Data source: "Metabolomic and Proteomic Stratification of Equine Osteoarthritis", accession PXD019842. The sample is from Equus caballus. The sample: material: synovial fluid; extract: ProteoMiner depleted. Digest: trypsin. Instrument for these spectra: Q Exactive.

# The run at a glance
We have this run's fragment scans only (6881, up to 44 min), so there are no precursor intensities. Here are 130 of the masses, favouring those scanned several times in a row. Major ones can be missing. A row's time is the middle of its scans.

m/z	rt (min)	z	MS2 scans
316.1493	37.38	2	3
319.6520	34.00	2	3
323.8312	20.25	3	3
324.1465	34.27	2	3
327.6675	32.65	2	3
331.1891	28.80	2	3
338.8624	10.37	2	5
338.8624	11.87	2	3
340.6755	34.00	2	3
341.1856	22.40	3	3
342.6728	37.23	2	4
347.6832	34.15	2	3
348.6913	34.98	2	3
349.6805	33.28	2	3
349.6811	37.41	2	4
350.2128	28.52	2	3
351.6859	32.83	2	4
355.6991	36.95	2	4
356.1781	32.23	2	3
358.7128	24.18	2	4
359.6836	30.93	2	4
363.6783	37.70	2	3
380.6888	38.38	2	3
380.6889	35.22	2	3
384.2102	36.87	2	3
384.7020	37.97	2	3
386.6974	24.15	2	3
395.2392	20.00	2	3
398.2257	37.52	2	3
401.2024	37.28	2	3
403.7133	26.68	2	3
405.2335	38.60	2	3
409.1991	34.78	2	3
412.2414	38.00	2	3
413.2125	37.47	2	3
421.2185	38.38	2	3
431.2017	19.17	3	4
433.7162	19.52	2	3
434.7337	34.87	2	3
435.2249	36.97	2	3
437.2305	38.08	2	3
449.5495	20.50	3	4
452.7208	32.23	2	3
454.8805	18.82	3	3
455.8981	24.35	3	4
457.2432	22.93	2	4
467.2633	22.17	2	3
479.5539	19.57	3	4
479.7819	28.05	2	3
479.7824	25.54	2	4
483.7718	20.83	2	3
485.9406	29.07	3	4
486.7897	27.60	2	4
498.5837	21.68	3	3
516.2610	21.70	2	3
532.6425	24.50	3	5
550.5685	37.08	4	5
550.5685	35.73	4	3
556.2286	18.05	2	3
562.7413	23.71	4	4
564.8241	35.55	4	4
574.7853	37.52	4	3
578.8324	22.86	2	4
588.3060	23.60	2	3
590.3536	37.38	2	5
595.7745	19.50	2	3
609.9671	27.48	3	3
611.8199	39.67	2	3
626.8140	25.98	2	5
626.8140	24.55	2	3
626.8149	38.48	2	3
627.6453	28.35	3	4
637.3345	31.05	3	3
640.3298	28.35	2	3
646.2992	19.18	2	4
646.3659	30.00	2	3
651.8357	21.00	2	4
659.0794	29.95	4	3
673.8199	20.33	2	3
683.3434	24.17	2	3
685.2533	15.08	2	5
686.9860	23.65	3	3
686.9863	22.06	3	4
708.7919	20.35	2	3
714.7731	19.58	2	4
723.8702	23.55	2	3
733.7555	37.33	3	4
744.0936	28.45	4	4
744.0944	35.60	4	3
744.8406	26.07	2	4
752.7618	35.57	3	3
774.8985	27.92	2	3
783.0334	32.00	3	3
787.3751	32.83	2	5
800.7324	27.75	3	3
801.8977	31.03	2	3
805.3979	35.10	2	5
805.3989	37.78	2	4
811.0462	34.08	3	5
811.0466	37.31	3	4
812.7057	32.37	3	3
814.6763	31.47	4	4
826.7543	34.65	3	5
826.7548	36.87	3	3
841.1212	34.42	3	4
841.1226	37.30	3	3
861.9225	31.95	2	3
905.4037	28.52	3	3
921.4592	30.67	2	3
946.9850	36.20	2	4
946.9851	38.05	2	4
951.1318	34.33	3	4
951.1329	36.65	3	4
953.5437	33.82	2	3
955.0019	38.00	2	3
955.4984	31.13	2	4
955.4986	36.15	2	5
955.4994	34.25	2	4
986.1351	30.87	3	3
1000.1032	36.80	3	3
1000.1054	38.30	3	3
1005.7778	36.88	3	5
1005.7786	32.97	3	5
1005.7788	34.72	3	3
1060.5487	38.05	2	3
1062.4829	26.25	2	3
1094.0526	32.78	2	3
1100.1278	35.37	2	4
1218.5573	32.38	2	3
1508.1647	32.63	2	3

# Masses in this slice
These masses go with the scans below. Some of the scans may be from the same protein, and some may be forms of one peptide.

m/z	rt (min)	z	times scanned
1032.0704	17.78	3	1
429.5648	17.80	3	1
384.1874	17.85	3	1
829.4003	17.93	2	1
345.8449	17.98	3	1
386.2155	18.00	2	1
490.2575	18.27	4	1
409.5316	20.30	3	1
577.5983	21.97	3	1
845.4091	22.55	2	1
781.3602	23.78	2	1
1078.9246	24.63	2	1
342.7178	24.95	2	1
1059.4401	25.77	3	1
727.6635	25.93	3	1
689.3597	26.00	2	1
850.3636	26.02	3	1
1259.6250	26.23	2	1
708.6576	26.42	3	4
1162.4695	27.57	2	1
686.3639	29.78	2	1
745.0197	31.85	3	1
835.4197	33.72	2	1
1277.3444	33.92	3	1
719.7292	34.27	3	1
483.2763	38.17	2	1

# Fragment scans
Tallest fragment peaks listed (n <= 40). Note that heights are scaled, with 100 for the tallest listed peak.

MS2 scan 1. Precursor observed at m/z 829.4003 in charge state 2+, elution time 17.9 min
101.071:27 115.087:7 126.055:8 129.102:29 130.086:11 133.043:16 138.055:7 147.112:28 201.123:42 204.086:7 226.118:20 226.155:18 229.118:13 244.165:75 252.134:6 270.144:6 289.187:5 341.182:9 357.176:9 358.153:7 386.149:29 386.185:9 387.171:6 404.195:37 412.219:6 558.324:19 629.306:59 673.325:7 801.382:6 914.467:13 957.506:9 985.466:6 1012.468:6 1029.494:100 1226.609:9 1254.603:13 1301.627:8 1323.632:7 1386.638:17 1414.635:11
Potential peptides:
1. DLQTAQRTDPQC(+57.02)PK: 98%
Peaks accounted for: 101.071: imm Q, 129.102: y(1)-H2O+, 130.086: y(1)-NH3+, 133.043: imm C(cam), 147.112: y(1)+, 201.123: a(2)+, 226.118: int. PQ, 226.155: y(2)-H2O+, 229.118: b(2)+, 244.165: y(2)+, 357.176: b(3)+, 386.149: int. PQC(+57.02), 386.185: y(3)-H2O+, 387.171: y(3)-NH3+, 404.195: y(3)+, 629.306: y(5)+, 914.467: b(8)+, 1012.468: b(9)-NH3+, 1029.494: b(9)+, 1226.609: a(11)+, 1254.603: b(11)+, 1301.627: y(11)+, 1386.638: a(12)+, 1414.635: b(12)+

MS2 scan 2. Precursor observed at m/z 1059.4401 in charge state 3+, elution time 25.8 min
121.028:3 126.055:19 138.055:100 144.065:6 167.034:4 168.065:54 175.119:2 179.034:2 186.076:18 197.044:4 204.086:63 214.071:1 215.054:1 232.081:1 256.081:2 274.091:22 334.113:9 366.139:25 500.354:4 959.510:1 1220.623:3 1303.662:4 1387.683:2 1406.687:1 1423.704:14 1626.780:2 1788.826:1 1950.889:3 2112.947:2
Potential peptides:
1. NFTENDLLVR carrying about 1955 Da of N-glycan of unsettled composition, taking the precursor as the M+1 isotope peak: 90%
Peaks accounted for: 138.055: HexNAc fragment, 144.065: HexNAc fragment, 168.065: HexNAc-2H2O, 175.119: y(1)+, 186.076: HexNAc-H2O, 204.086: HexNAc, 274.091: NeuAc-H2O, 366.139: HexHexNAc, 500.354: y(4)+, 959.510: y(8)+, 1220.623: Y0+, 1423.704: Y1+, 1626.780: Y2+, 1788.826: Y3+, 1950.889: Y4+, 2112.947: Y5+

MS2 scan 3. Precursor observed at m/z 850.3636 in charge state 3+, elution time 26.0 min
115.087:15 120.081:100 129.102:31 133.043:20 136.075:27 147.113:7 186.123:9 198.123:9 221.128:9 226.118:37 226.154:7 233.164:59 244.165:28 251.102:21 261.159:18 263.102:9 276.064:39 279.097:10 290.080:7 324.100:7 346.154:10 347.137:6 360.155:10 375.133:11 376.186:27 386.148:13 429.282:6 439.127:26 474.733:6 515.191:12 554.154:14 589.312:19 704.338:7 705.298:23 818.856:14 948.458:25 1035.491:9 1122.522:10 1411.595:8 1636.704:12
Potential peptides:
1. LFDYC(+57.02)DVPQC(+57.02)ESSPFDC(+57.02)GKPK: 99%
Peaks accounted for: 120.081: imm F, 129.102: y(1)-H2O+, 133.043: imm C(cam), 136.075: imm Y, 147.113: y(1)+, 186.123: int. GK, 198.123: int. PQ-CO, 226.118: int. PQ, 226.154: y(2)-H2O+, 233.164: a(2)+, 244.165: y(2)+, 251.102: int. DY-CO, 261.159: b(2)+, 263.102: int. FD, 276.064: int. C(+57.02)D, 279.097: int. DY, 290.080: int. C(+57.02)E, 324.100: int. YC(+57.02), 346.154: int. C(+57.02)GK, 360.155: int. PFD, 375.133: int. C(+57.02)DV, 376.186: b(3)+, 386.148: int. PQC(+57.02), 429.282: y(4)+, 439.127: int. DYC(+57.02), 474.733: y(8)++, 515.191: int. PQC(+57.02)E, 554.154: int. DYC(+57.02)D, 589.312: y(5)+, 704.338: y(6)+, 705.298: int. PFDC(+57.02)GK, 818.856: y(14)++, 948.458: y(8)+, 1035.491: y(9)+, 1122.522: y(10)+, 1411.595: y(12)+, 1636.704: y(14)+

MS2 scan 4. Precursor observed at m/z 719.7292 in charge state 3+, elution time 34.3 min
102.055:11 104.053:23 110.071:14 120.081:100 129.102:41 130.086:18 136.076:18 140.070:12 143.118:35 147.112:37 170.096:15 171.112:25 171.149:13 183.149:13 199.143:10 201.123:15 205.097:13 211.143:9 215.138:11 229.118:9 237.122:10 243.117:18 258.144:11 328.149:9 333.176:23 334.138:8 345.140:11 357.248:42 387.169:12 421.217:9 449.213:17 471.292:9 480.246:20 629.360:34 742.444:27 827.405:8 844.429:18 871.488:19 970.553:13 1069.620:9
Potential peptides:
1. AVFNGLNQMIVVELGTNPLK: 99%
Peaks accounted for: 102.055: imm E, 104.053: imm M, 120.081: imm F, 129.102: y(1)-H2O+, 130.086: y(1)-NH3+, 143.118: a(2)+, 147.112: y(1)+, 171.112: b(2)+, 171.149: int. VV-CO, 183.149: int. PL-CO, 199.143: int. VV, 201.123: int. VE-CO, 211.143: int. PL, 229.118: int. VE, 357.248: y(3)+, 471.292: y(4)+, 629.360: y(6)+, 742.444: y(7)+, 827.405: b(8)-NH3+, 844.429: b(8)+, 871.488: y(8)+, 970.553: y(9)+, 1069.620: y(10)+

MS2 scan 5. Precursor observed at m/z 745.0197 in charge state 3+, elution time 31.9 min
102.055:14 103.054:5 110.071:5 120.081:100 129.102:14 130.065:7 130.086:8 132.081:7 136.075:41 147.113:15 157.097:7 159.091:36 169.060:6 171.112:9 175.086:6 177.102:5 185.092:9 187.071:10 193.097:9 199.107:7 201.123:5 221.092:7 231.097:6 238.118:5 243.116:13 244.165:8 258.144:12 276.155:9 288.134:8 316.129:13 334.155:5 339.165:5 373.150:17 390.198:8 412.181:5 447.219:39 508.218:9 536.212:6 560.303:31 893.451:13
Potential peptides:
1. EGFGYLSPTGTTEFWLGNEK: 90%
Peaks accounted for: 102.055: a(1)+, 120.081: imm F, 129.102: y(1)-H2O+, 130.086: y(1)-NH3+, 136.075: imm Y, 147.113: y(1)+, 157.097: int. SP-CO, 159.091: imm W, 169.060: b(2)-H2O+, 171.112: int. LG, 185.092: int. SP, 187.071: b(2)+, 193.097: int. GY-CO, 199.107: int. PT, 201.123: int. LS, 221.092: int. GY, 231.097: int. TE, 258.144: y(2)-H2O+, 276.155: y(2)+, 316.129: b(3)-H2O+, 334.155: int. FW, 373.150: b(4)-H2O+, 390.198: y(3)+, 447.219: y(4)+, 536.212: b(5)-H2O+, 560.303: y(5)+, 893.451: y(7)+

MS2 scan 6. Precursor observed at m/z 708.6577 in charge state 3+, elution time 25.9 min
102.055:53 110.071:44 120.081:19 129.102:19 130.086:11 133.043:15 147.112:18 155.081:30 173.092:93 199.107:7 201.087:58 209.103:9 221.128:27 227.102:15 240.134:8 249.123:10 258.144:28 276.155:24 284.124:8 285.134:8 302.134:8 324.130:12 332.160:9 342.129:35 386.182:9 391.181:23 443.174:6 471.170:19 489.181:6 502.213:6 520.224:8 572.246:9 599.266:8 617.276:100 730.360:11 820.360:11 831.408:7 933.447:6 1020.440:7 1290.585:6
Potential peptides:
1. AETFTFHADIC(+57.02)TLPEDEK: 99%
Peaks accounted for: 102.055: imm E, 110.071: imm H, 120.081: imm F, 129.102: y(1)-H2O+, 130.086: y(1)-NH3+, 133.043: imm C(cam), 147.112: y(1)+, 173.092: a(2)+, 199.107: int. PE-CO, 201.087: b(2)+, 209.103: int. HA, 221.128: int. TF-CO, 227.102: int. PE, 249.123: int. TF, 258.144: y(2)-H2O+, 276.155: y(2)+, 284.124: b(3)-H2O+, 285.134: int. FH, 302.134: b(3)+, 324.130: int. HAD, 342.129: int. PED, 386.182: int. TFH, 391.181: y(3)+, 471.170: int. PEDE, 502.213: y(4)-H2O+, 520.224: y(4)+, 599.266: y(5)-H2O+, 617.276: y(5)+, 730.360: y(6)+, 831.408: y(7)+, 1020.440: b(9)+, 1290.585: y(11)+

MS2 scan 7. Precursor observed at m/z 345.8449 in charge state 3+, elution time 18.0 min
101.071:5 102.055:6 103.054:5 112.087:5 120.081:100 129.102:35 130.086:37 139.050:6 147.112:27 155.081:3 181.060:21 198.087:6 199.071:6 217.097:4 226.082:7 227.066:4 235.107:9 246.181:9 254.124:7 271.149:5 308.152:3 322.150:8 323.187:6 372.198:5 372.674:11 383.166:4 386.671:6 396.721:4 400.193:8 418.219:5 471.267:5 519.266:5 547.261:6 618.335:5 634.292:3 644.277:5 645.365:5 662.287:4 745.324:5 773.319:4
Potential peptides:
1. QDFNREVK: 99%
Peaks accounted for: 101.071: a(1)+, 102.055: imm E, 112.087: imm R-NH3, 120.081: imm F, 129.102: y(1)-H2O+, 130.086: y(1)-NH3+, 147.112: y(1)+, 226.082: b(2)-H2O+, 227.066: b(2)-NH3+, 246.181: y(2)+, 271.149: int. NR, 322.150: b(5)-H2O++, 323.187: y(5)++, 386.671: b(6)-H2O++, 396.721: y(6)++, 400.193: int. NRE, 418.219: int. FNR, 547.261: int. FNRE, 644.277: b(5)-NH3+, 645.365: y(5)+, 773.319: b(6)-NH3+

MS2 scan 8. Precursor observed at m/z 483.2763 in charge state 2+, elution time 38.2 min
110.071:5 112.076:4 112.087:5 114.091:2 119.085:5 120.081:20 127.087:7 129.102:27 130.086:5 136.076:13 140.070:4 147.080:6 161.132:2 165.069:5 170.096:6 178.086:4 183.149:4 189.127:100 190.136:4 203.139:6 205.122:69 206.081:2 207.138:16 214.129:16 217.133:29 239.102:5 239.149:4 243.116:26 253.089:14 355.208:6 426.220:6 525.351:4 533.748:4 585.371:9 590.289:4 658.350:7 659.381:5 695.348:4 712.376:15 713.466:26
Potential peptides: unidentified

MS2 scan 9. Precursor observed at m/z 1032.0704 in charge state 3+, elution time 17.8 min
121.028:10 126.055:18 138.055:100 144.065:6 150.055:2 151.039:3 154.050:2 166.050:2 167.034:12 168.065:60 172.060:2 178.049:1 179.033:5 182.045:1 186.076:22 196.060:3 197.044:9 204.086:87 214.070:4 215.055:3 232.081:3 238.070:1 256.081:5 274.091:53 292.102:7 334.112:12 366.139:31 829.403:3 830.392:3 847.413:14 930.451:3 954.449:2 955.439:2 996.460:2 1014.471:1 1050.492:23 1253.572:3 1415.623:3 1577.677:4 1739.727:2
Potential peptides: unassigned

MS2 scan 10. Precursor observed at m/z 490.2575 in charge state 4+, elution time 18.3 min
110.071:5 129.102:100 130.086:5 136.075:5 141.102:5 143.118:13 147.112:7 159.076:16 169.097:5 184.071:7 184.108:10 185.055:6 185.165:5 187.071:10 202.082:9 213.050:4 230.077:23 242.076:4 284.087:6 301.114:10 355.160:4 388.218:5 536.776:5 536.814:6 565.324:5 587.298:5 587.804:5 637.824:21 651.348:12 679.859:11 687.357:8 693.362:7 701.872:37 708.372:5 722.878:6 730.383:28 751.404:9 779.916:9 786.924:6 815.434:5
Potential peptides:
1. (+57.02)-VNDAVTNDRVQTTRPSK: 30%
Peaks accounted for: 129.102: a(1)+, 130.086: y(1)-NH3+, 147.112: y(1)+, 159.076: int. DA-CO, 187.071: int. DA, 202.082: int. ND-CO, 230.077: int. ND, 301.114: int. NDA, 536.814: y(9)++, 651.348: y(11)++, 693.362: y(12)-NH3++, 701.872: y(12)++, 751.404: y(13)++, 786.924: y(14)++

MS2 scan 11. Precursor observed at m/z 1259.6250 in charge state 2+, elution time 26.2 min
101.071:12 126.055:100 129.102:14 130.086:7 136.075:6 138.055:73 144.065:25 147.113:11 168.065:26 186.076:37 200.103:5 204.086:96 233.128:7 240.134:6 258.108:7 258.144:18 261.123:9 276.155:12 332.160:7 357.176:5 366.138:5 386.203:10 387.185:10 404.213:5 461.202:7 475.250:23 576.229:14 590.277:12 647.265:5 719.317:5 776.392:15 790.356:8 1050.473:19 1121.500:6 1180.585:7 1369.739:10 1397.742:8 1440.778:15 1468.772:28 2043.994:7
Potential peptides:
1. IDQSVEQLRSQLAPYAEDAQEK: 90%
Peaks accounted for: 101.071: imm Q, 129.102: y(1)-H2O+, 130.086: y(1)-NH3+, 136.075: imm Y, 147.113: y(1)+, 258.144: y(2)-H2O+, 276.155: y(2)+, 332.160: int. APY, 357.176: b(3)+, 386.203: y(3)-H2O+, 387.185: y(3)-NH3+, 404.213: y(3)+, 461.202: int. PYAE, 475.250: y(4)+, 576.229: int. PYAED, 590.277: y(5)+, 647.265: int. PYAEDA, 719.317: y(6)+, 790.356: y(7)+, 1050.473: y(9)+, 1121.500: y(10)+, 1369.739: a(12)+, 1397.742: b(12)+, 1440.778: a(13)+, 1468.772: b(13)+, 2043.994: b(18)+

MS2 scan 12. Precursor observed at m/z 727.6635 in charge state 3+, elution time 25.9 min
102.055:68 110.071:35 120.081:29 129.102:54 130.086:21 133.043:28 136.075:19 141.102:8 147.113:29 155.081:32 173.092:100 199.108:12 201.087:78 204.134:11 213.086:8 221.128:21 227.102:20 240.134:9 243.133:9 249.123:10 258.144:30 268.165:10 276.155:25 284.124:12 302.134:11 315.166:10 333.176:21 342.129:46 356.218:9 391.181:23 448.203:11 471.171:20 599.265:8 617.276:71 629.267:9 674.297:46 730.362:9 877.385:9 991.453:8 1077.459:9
Potential peptides: unidentified

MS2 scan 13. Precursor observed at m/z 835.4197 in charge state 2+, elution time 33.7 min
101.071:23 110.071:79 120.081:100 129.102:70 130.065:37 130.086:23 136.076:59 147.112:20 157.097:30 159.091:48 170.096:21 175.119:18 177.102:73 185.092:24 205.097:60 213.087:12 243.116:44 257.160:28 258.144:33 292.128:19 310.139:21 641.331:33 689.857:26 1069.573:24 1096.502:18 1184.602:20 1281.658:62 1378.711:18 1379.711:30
Potential peptides:
1. GFSPPDVFVQWLQK with a sodium ion in place of a proton (+21.982 Da) (unlocalised): 40%
Peaks accounted for: 101.071: imm Q, 120.081: imm F, 129.102: y(1)-H2O+, 130.086: y(1)-NH3+, 147.112: y(1)+, 157.097: int. SP-CO, 159.091: imm W, 177.102: a(2)+, 185.092: int. SP, 205.097: b(2)+, 257.160: y(2)-H2O+, 258.144: y(2)-NH3+, 292.128: b(3)+, 641.331: y(10)++, 689.857: y(11)++, 1096.502: b(10)+, 1184.602: y(9)+, 1281.658: y(10)+, 1378.711: y(11)+, 1379.711: y(11)+ isotope

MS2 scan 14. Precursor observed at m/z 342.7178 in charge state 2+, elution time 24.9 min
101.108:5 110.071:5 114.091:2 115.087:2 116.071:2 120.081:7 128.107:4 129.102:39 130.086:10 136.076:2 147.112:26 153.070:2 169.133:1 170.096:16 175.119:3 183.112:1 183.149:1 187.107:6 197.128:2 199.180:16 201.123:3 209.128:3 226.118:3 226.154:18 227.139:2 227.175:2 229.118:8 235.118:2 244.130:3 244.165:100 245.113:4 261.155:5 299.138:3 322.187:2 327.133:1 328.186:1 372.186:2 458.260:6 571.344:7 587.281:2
Potential peptides:
1. IITLAGP: 60%
Peaks accounted for: 116.071: y(1)+, 199.180: a(2)+, 226.118: y(3)-H2O+, 227.175: b(2)+, 244.130: y(3)+, 458.260: y(5)+, 571.344: y(6)+

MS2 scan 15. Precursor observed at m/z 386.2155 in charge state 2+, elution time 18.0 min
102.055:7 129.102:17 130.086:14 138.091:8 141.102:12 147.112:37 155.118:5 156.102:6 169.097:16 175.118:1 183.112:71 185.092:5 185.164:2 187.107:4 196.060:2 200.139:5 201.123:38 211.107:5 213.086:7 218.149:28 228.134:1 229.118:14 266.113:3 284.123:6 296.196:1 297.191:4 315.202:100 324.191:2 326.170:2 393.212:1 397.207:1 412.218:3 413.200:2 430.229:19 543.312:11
Potential peptides:
1. EVIDPAK: 99%
Peaks accounted for: 102.055: a(1)+, 129.102: y(1)-H2O+, 130.086: y(1)-NH3+, 141.102: int. PA-CO, 147.112: y(1)+, 169.097: int. PA, 185.092: int. DP-CO, 200.139: y(2)-H2O+, 201.123: a(2)+, 211.107: b(2)-H2O+, 213.086: int. DP, 218.149: y(2)+, 229.118: b(2)+, 284.123: int. DPA, 297.191: y(3)-H2O+, 315.202: y(3)+, 324.191: b(3)-H2O+, 326.170: int. IDP, 397.207: int. IDPA, 412.218: y(4)-H2O+, 413.200: y(4)-NH3+, 430.229: y(4)+, 543.312: y(5)+

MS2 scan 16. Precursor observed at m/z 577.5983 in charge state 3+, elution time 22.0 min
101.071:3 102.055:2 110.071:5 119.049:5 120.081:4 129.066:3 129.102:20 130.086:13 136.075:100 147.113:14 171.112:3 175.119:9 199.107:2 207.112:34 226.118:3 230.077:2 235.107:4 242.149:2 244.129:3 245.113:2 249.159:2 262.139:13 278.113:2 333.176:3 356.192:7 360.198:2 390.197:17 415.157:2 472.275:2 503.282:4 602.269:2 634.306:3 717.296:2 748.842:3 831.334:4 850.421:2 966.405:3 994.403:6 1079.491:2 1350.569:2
Potential peptides:
1. AYNDMREANYIGADK: 98%
Peaks accounted for: 101.071: int. GA-CO, 102.055: imm E, 129.066: int. GA, 129.102: y(1)-H2O+, 130.086: y(1)-NH3+, 136.075: imm Y, 147.113: y(1)+, 171.112: int. IG, 207.112: a(2)+, 230.077: int. ND, 235.107: b(2)+, 242.149: int. IGA, 244.129: y(2)-H2O+, 245.113: y(2)-NH3+, 262.139: y(2)+, 278.113: int. YN, 333.176: y(3)+, 390.197: y(4)+, 503.282: y(5)+, 634.306: y(11)++, 748.842: y(13)++

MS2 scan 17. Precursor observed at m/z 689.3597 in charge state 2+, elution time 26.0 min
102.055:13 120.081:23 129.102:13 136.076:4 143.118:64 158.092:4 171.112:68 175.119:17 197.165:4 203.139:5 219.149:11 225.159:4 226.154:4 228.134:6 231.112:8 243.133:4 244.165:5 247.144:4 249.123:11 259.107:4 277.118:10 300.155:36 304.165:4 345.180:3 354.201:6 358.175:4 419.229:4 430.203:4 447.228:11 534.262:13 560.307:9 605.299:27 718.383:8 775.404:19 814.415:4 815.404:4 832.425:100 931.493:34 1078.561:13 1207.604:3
Potential peptides:
1. IGFEISE(+57.02)NQKR: 25%
2. IGFEISENQK(+57.02)R: 5%
Localization is not certain.
Peaks accounted for under the best match: 102.055: imm E, 120.081: imm F, 143.118: a(2)+, 158.092: y(1)-NH3+, 171.112: b(2)+, 175.119: y(1)+, 243.133: int. EI, 249.123: int. FE-CO, 259.107: int. FE-H2O, 277.118: int. FE, 419.229: a(4)+, 447.228: b(4)+, 560.307: b(5)+, 931.493: y(7)+, 1207.604: y(9)+

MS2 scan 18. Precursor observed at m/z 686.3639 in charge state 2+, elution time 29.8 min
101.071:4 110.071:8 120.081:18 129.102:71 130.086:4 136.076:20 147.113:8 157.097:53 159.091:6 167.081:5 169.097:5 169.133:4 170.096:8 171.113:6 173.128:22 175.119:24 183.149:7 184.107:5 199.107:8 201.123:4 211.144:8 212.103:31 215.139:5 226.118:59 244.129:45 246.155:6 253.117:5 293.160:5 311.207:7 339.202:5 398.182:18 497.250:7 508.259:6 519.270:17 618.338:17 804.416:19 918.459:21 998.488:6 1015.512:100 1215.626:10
Potential peptides:
1. GVSLPNWVC(+57.02)LAR: 99%
Peaks accounted for: 129.102: a(2)+, 157.097: b(2)+, 159.091: imm W, 173.128: int. SL-CO, 175.119: y(1)+, 183.149: int. LP-CO, 184.107: int. PN-CO, 201.123: int. SL, 211.144: int. LP, 212.103: int. PN, 226.118: b(3)-H2O+, 244.129: b(3)+, 246.155: y(2)+, 339.202: b(4)-H2O+, 398.182: int. PNW, 497.250: int. PNWV, 508.259: y(8)++, 519.270: y(4)+, 618.338: y(5)+, 804.416: y(6)+, 918.459: y(7)+, 998.488: y(8)-NH3+, 1015.512: y(8)+, 1215.626: y(10)+

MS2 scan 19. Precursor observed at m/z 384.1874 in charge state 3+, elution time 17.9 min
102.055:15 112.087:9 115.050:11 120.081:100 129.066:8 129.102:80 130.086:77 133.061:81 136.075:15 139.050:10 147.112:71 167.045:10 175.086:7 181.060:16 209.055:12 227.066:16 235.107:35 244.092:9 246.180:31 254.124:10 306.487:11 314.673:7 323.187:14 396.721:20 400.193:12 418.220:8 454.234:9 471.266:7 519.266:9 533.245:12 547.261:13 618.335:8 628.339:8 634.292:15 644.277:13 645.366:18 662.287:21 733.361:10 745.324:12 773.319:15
Against scan 7, this peptide measures about 115.03 Da heavier. Shared peaks include scan 7's y(1)+, y(2)+, y(5)+, y(5)++ and y(6)++.
Potential peptides:
1. DQDFNREVK: 99%
Peaks accounted for: 102.055: imm E, 112.087: imm R-NH3, 120.081: imm F, 129.102: y(1)-H2O+, 130.086: y(1)-NH3+, 147.112: y(1)+, 227.066: b(2)-NH3+, 244.092: b(2)+, 246.180: y(2)+, 314.673: y(5)-NH3++, 323.187: y(5)++, 396.721: y(6)++, 400.193: int. NRE, 418.220: int. FNR, 454.234: y(7)++, 533.245: int. DFNR, 547.261: int. FNRE, 628.339: y(5)-NH3+, 645.366: y(5)+

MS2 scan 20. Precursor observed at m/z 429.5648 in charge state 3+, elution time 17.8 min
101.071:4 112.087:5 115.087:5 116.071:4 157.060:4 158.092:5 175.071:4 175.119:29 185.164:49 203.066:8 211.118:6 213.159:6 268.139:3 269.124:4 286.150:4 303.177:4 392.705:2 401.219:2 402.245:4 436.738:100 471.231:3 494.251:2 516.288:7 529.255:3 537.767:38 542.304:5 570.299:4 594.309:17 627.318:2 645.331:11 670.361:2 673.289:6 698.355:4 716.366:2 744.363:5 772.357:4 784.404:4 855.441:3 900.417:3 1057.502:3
Potential peptides:
1. VISDARENVQR: 99%
Peaks accounted for: 101.071: imm Q, 112.087: imm R-NH3, 158.092: y(1)-NH3+, 175.071: int. SD-CO, 175.119: y(1)+, 185.164: a(2)+, 203.066: int. SD, 213.159: b(2)+, 286.150: y(2)-NH3+, 303.177: y(2)+, 392.705: y(6)-NH3++, 401.219: y(6)++, 402.245: y(3)+, 436.738: y(7)++, 471.231: int. AREN, 494.251: y(8)++, 516.288: y(4)+, 529.255: y(9)-NH3++, 537.767: y(9)++, 594.309: y(10)++, 627.318: y(5)-H2O+, 645.331: y(5)+, 784.404: y(6)-NH3+, 855.441: y(7)-NH3+, 1057.502: y(9)-NH3+

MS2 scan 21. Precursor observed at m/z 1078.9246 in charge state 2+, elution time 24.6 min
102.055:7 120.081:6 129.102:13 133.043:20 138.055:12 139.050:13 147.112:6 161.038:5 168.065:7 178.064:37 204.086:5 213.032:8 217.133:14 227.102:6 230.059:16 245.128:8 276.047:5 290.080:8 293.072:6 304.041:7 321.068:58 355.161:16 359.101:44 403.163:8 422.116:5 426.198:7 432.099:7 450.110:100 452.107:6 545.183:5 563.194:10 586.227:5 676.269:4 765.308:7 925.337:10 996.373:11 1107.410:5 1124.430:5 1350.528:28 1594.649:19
Potential peptides:
1. C(+57.02)C(+57.02)ELPFPEQAC(+57.02)C(+57.02)AEEEK: 99%
Peaks accounted for: 102.055: imm E, 120.081: imm F, 129.102: y(1)-H2O+, 133.043: a(1)+, 147.112: y(1)+, 217.133: int. PF-CO, 227.102: int. PE, 245.128: int. PF, 290.080: int. C(+57.02)E, 293.072: a(2)+, 321.068: b(2)+, 355.161: int. PEQ, 403.163: int. C(+57.02)EL, 422.116: a(3)+, 426.198: int. PEQA, 432.099: b(3)-H2O+, 450.110: b(3)+, 545.183: b(4)-H2O+, 563.194: b(4)+, 586.227: int. PEQAC(+57.02), 765.308: y(6)+, 925.337: y(7)+, 996.373: y(8)+, 1107.410: y(9)-NH3+, 1124.430: y(9)+, 1350.528: y(11)+, 1594.649: y(13)+

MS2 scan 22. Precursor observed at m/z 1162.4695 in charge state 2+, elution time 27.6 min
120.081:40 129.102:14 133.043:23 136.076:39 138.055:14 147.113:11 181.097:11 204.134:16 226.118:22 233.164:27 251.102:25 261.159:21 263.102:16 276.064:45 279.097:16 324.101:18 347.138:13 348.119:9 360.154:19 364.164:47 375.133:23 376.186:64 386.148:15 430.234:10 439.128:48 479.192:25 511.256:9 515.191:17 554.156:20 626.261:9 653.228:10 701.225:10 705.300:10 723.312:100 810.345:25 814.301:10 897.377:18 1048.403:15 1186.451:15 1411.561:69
Against scan 3, this peptide measures about 225.14 Da lighter. Recurring here: scan 3's b(2)+, b(3)+ and y(1)+. Moved by the same mass: scan 3's y(4)+ to 204.134 (y(2)+ here), y(5)+ to 364.164 (y(3)+ here), y(6)+ to 479.192 (y(4)+ here), y(8)+ to 723.312 (y(6)+ here), y(9)+ to 810.345 (y(7)+ here).
Potential peptides:
1. LFDYC(+57.02)DVPQC(+57.02)ESSPFDC(+57.02)GK: 99%
Peaks accounted for: 120.081: imm F, 129.102: y(1)-H2O+, 133.043: imm C(cam), 136.076: imm Y, 147.113: y(1)+, 204.134: y(2)+, 226.118: int. PQ, 233.164: a(2)+, 251.102: int. DY-CO, 261.159: b(2)+, 263.102: int. FD, 276.064: int. C(+57.02)D, 279.097: int. DY, 324.101: int. YC(+57.02), 347.138: y(3)-NH3+, 360.154: int. PFD, 364.164: y(3)+, 375.133: int. C(+57.02)DV, 376.186: b(3)+, 386.148: int. PQC(+57.02), 439.128: int. DYC(+57.02), 479.192: y(4)+, 515.191: int. PQC(+57.02)E, 554.156: int. DYC(+57.02)D, 626.261: y(5)+, 705.300: y(6)-H2O+, 723.312: y(6)+, 810.345: y(7)+, 814.301: b(6)+, 897.377: y(8)+, 1186.451: y(10)+, 1411.561: y(12)+

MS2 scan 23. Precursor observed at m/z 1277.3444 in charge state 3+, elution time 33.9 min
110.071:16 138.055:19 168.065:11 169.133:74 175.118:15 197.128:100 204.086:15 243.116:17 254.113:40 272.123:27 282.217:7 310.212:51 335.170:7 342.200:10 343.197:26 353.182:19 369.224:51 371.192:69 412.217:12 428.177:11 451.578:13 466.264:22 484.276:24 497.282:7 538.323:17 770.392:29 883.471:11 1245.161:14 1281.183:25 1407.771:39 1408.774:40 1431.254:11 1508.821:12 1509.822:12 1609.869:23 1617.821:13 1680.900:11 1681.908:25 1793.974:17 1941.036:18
Potential peptides:
1. SSPVIIDASTAIDAPSNLHFLATTPNSLLISWQPPR: 90%
Peaks accounted for: 110.071: imm H, 169.133: int. PV-CO, 175.118: y(1)+, 197.128: int. PV, 254.113: b(3)-H2O+, 272.123: b(3)+, 310.212: int. PVI, 342.200: int. IID, 343.197: a(4)+, 353.182: b(4)-H2O+, 369.224: y(3)+, 371.192: b(4)+, 412.217: int. PSNL, 466.264: b(5)-H2O+, 484.276: b(5)+, 497.282: y(4)+, 538.323: int. PVIID, 770.392: y(6)+, 883.471: y(7)+, 1245.161: y(22)++, 1407.771: y(12)+, 1408.774: y(12)+ isotope, 1508.821: y(13)+, 1509.822: y(13)+ isotope, 1609.869: y(14)+, 1680.900: y(15)+, 1793.974: y(16)+, 1941.036: y(17)+

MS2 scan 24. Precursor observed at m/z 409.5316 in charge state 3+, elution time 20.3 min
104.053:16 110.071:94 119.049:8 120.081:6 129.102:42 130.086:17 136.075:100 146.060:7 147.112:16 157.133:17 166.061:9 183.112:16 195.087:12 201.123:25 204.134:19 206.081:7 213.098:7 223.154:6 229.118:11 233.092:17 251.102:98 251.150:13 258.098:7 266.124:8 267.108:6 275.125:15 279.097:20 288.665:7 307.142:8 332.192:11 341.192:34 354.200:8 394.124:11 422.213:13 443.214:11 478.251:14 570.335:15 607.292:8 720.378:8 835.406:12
Potential peptides:
1. LDYDLEHHGK: 99%
Peaks accounted for: 110.071: imm H, 129.102: y(1)-H2O+, 130.086: y(1)-NH3+, 136.075: imm Y, 147.112: y(1)+, 195.087: int. HG, 201.123: a(2)+, 204.134: y(2)+, 229.118: b(2)+, 251.102: int. DY-CO, 267.108: int. EH, 275.125: int. HH, 279.097: int. DY, 341.192: y(3)+, 394.124: int. DYD, 478.251: y(4)+, 607.292: y(5)+, 720.378: y(6)+, 835.406: y(7)+

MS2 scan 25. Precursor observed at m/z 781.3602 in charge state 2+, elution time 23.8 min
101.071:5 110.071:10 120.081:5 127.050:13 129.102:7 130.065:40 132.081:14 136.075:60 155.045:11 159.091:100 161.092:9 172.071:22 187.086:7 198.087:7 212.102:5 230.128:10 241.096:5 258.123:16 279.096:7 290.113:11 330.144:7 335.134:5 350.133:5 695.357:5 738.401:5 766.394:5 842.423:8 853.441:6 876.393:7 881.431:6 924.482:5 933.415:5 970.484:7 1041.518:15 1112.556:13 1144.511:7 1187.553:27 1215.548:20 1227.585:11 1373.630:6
Potential peptides:
1. GNYDAAQRGPGGAWAA: 99%
Peaks accounted for: 101.071: imm Q, 136.075: imm Y, 155.045: b(2)-NH3+, 159.091: imm W, 161.092: y(2)+, 172.071: b(2)+, 212.102: int. GPG, 230.128: int. AW-CO, 258.123: int. AW, 279.096: int. YD, 335.134: b(3)+, 350.133: int. YDA, 842.423: y(9)+, 876.393: b(8)+, 933.415: b(9)+, 970.484: y(10)+, 1041.518: y(11)+, 1112.556: y(12)+, 1144.511: b(12)+, 1187.553: a(13)+, 1215.548: b(13)+, 1227.585: y(13)+, 1373.630: y(14)-NH3+

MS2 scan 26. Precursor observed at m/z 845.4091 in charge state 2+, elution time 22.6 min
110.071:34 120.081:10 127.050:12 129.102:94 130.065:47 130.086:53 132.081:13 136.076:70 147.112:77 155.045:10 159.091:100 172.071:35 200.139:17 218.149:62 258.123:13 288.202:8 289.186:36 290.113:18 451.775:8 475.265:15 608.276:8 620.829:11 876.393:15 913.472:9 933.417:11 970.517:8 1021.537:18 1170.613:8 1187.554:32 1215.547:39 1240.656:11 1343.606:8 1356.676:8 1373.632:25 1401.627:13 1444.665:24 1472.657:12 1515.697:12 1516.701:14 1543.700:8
Relative to scan 25, this peptide measures about 128.10 Da heavier. Shared peaks include that scan's b(2)+, b(8)+, b(9)+ and b(13)+. Shifted by that mass: that scan's y(2)+ to 289.186 (y(3)+ here), y(9)+ to 970.517 (y(10)+ here), y(12)+ to 1240.656 (y(13)+ here).
Potential peptides:
1. GNYDAAQRGPGGAWAAK: 99%
Peaks accounted for: 129.102: y(1)-H2O+, 130.086: y(1)-NH3+, 136.076: imm Y, 147.112: y(1)+, 155.045: b(2)-NH3+, 159.091: imm W, 172.071: b(2)+, 200.139: y(2)-H2O+, 218.149: y(2)+, 258.123: int. AW, 289.186: y(3)+, 475.265: y(4)+, 608.276: b(13)++, 620.829: y(13)++, 876.393: b(8)+, 933.417: b(9)+, 970.517: y(10)+, 1187.554: a(13)+, 1215.547: b(13)+, 1240.656: y(13)+, 1373.632: a(14)+, 1401.627: b(14)+, 1444.665: a(15)+, 1472.657: b(15)+, 1515.697: a(16)+, 1516.701: a(16)+ isotope, 1543.700: b(16)+

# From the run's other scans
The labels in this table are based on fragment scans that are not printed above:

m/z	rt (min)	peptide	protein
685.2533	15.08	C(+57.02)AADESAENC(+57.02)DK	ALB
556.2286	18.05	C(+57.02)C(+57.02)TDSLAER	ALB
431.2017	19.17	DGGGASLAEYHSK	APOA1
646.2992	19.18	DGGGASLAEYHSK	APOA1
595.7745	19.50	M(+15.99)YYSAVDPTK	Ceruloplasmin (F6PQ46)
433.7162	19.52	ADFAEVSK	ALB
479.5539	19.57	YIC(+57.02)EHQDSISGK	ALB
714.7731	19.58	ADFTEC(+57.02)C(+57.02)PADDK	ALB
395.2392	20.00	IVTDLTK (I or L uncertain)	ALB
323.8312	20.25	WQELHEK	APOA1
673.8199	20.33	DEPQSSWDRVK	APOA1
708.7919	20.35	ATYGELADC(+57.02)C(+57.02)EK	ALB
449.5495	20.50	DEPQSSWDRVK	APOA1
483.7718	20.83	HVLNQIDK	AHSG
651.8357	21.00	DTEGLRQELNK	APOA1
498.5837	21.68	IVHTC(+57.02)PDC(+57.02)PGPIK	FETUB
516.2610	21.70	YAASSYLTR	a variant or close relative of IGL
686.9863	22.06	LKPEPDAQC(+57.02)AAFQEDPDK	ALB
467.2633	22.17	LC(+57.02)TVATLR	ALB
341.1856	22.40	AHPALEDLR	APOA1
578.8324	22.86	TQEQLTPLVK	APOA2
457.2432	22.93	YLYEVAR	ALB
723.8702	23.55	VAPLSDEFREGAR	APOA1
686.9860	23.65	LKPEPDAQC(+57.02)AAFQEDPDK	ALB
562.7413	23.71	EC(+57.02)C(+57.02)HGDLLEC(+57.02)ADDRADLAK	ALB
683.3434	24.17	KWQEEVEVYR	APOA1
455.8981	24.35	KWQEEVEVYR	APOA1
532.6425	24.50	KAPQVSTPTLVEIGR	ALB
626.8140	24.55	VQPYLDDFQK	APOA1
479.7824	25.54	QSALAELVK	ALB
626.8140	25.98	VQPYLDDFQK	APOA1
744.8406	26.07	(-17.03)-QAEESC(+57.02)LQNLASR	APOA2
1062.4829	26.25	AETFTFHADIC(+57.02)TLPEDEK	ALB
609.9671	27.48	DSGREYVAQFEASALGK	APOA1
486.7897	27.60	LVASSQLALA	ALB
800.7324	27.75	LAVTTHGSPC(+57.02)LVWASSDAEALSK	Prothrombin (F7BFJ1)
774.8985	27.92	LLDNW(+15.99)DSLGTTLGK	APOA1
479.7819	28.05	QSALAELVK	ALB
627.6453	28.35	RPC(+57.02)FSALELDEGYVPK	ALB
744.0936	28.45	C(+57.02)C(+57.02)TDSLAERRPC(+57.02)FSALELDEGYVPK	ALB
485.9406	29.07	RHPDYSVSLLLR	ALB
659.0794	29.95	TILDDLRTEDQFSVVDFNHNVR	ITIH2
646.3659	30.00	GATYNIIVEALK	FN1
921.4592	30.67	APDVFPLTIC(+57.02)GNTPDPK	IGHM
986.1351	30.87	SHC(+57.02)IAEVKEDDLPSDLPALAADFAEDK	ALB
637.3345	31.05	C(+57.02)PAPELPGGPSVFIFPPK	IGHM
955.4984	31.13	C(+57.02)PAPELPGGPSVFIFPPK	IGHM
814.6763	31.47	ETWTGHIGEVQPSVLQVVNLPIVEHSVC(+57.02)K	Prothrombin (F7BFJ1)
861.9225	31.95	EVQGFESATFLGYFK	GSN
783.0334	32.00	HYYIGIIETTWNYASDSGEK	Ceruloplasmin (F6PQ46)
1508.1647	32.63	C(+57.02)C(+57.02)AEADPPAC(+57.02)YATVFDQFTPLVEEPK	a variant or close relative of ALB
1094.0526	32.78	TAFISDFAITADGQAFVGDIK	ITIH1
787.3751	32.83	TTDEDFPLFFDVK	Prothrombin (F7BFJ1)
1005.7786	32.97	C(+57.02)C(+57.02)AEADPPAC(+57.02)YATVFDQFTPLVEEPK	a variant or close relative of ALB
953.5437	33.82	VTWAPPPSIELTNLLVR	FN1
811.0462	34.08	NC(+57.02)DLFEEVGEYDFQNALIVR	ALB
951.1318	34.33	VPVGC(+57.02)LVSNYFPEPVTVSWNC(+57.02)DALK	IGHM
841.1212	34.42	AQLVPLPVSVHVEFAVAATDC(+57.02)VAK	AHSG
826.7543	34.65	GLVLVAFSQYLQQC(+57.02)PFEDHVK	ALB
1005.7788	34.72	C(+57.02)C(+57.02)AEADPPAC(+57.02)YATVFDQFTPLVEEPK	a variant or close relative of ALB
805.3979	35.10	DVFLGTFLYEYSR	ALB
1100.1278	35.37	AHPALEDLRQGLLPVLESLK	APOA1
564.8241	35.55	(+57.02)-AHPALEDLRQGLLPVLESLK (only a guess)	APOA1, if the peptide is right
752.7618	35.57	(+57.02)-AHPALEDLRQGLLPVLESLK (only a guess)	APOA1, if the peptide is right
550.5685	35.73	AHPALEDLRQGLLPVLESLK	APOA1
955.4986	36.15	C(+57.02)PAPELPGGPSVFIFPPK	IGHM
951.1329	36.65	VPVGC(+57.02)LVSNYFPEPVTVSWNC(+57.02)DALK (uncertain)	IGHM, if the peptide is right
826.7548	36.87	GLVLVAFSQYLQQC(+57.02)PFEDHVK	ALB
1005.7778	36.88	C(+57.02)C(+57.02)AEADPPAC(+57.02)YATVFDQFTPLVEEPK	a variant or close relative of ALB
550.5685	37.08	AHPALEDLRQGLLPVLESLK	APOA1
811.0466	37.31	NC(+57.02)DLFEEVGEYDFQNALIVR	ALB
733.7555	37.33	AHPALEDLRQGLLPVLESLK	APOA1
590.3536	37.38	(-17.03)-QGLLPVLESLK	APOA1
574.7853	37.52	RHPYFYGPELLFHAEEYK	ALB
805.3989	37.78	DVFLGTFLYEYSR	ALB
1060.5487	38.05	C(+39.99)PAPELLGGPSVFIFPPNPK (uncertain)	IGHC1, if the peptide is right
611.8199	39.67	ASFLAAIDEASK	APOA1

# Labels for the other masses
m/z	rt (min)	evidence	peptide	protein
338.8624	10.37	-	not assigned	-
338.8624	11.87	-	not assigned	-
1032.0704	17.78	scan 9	not assigned	-
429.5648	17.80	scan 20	VISDARENVQR	a variant or close relative of SAA1
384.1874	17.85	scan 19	DQDFNREVK	Prothrombin (F7BFJ1)
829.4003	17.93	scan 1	DLQTAQRTDPQC(+57.02)PK	a variant or close relative of Complement C3 (A0A9L0RG95)
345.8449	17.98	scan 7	QDFNREVK	Prothrombin (F7BFJ1)
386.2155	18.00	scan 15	EVIDPAK	AHSG
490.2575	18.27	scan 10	(+57.02)-VNDAVTNDRVQTTRPSK (only a guess)	IGL, if the peptide is right
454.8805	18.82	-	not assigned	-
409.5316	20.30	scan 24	LDYDLEHHGK	KNG1
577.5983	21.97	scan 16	AYNDMREANYIGADK	SAA1
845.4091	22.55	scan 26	GNYDAAQRGPGGAWAAK	a variant or close relative of SAA1
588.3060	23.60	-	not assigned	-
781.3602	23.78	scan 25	GNYDAAQRGPGGAWAA	a variant or close relative of SAA1
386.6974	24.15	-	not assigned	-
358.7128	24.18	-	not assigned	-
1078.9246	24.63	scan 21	C(+57.02)C(+57.02)ELPFPEQAC(+57.02)C(+57.02)AEEEK	ECM1
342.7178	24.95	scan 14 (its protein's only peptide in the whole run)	IITLAGP (uncertain)	PCBP2, if the peptide is right (rests on one peptide)
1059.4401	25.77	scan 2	NFTENDLLVR with an N-glycan of about 1955 Da, composition not settled, taking the precursor as the M+1 isotope peak	Prothrombin (F7BFJ1)
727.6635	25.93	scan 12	not assigned	-
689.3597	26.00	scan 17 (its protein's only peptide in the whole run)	IGFEISE(+57.02)NQKR (only a guess)	ARHGEF9, if the peptide is right (rests on one peptide)
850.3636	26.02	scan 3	LFDYC(+57.02)DVPQC(+57.02)ESSPFDC(+57.02)GKPK	PLG
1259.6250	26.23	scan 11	IDQSVEQLRSQLAPYAEDAQEK	APOA4
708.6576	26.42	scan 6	AETFTFHADIC(+57.02)TLPEDEK	ALB
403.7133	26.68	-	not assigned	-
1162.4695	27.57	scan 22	LFDYC(+57.02)DVPQC(+57.02)ESSPFDC(+57.02)GK	PLG
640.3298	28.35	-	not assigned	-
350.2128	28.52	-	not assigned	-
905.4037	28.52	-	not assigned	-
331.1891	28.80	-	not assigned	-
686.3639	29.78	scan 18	GVSLPNWVC(+57.02)LAR	LYZ
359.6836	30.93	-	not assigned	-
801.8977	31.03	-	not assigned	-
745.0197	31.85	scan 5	EGFGYLSPTGTTEFWLGNEK	FGG
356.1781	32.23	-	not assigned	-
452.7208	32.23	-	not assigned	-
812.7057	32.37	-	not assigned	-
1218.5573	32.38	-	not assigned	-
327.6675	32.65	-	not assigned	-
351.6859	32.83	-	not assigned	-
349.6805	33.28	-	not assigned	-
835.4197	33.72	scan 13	GFSPPDVFVQWLQK, carrying a sodium ion in place of a proton (+21.982 Da) at an undetermined site (only a guess)	IGHM, if the peptide is right
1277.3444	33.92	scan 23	SSPVIIDASTAIDAPSNLHFLATTPNSLLISWQPPR	FN1
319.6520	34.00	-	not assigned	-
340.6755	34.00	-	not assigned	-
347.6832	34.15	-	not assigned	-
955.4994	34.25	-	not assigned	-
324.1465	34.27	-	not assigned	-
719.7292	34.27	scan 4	AVFNGLNQMIVVELGTNPLK	DCN
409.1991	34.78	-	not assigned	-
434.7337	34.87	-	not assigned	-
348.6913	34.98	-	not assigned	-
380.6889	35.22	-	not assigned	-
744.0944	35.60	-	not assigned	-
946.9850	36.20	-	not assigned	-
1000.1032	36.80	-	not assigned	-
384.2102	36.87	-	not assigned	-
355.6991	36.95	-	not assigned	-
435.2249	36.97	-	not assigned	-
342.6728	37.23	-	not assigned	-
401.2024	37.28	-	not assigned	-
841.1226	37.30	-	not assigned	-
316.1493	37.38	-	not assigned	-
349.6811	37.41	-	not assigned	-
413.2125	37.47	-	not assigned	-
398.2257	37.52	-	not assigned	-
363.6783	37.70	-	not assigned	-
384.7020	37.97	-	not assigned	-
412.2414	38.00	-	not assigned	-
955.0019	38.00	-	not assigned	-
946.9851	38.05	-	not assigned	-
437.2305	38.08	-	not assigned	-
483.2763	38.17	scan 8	not assigned	-
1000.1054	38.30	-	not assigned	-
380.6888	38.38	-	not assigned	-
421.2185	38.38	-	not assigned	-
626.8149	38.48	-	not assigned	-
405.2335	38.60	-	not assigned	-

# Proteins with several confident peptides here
- Scans 2, 7 and 19: 3 peptides of Prothrombin (F2, F7BFJ1). These scans cover residues 248-256 and 416-425 of its 622 residues.
- Scans 3 and 22: 2 peptides of Plasminogen (PLG, A0A9L0SQ87). These scans cover residues 619-639 of its 878 residues.
- Scans 16, 20, 25 and 26: 4 peptides of Serum amyloid A protein (SAA1, P19857) or of its close relatives.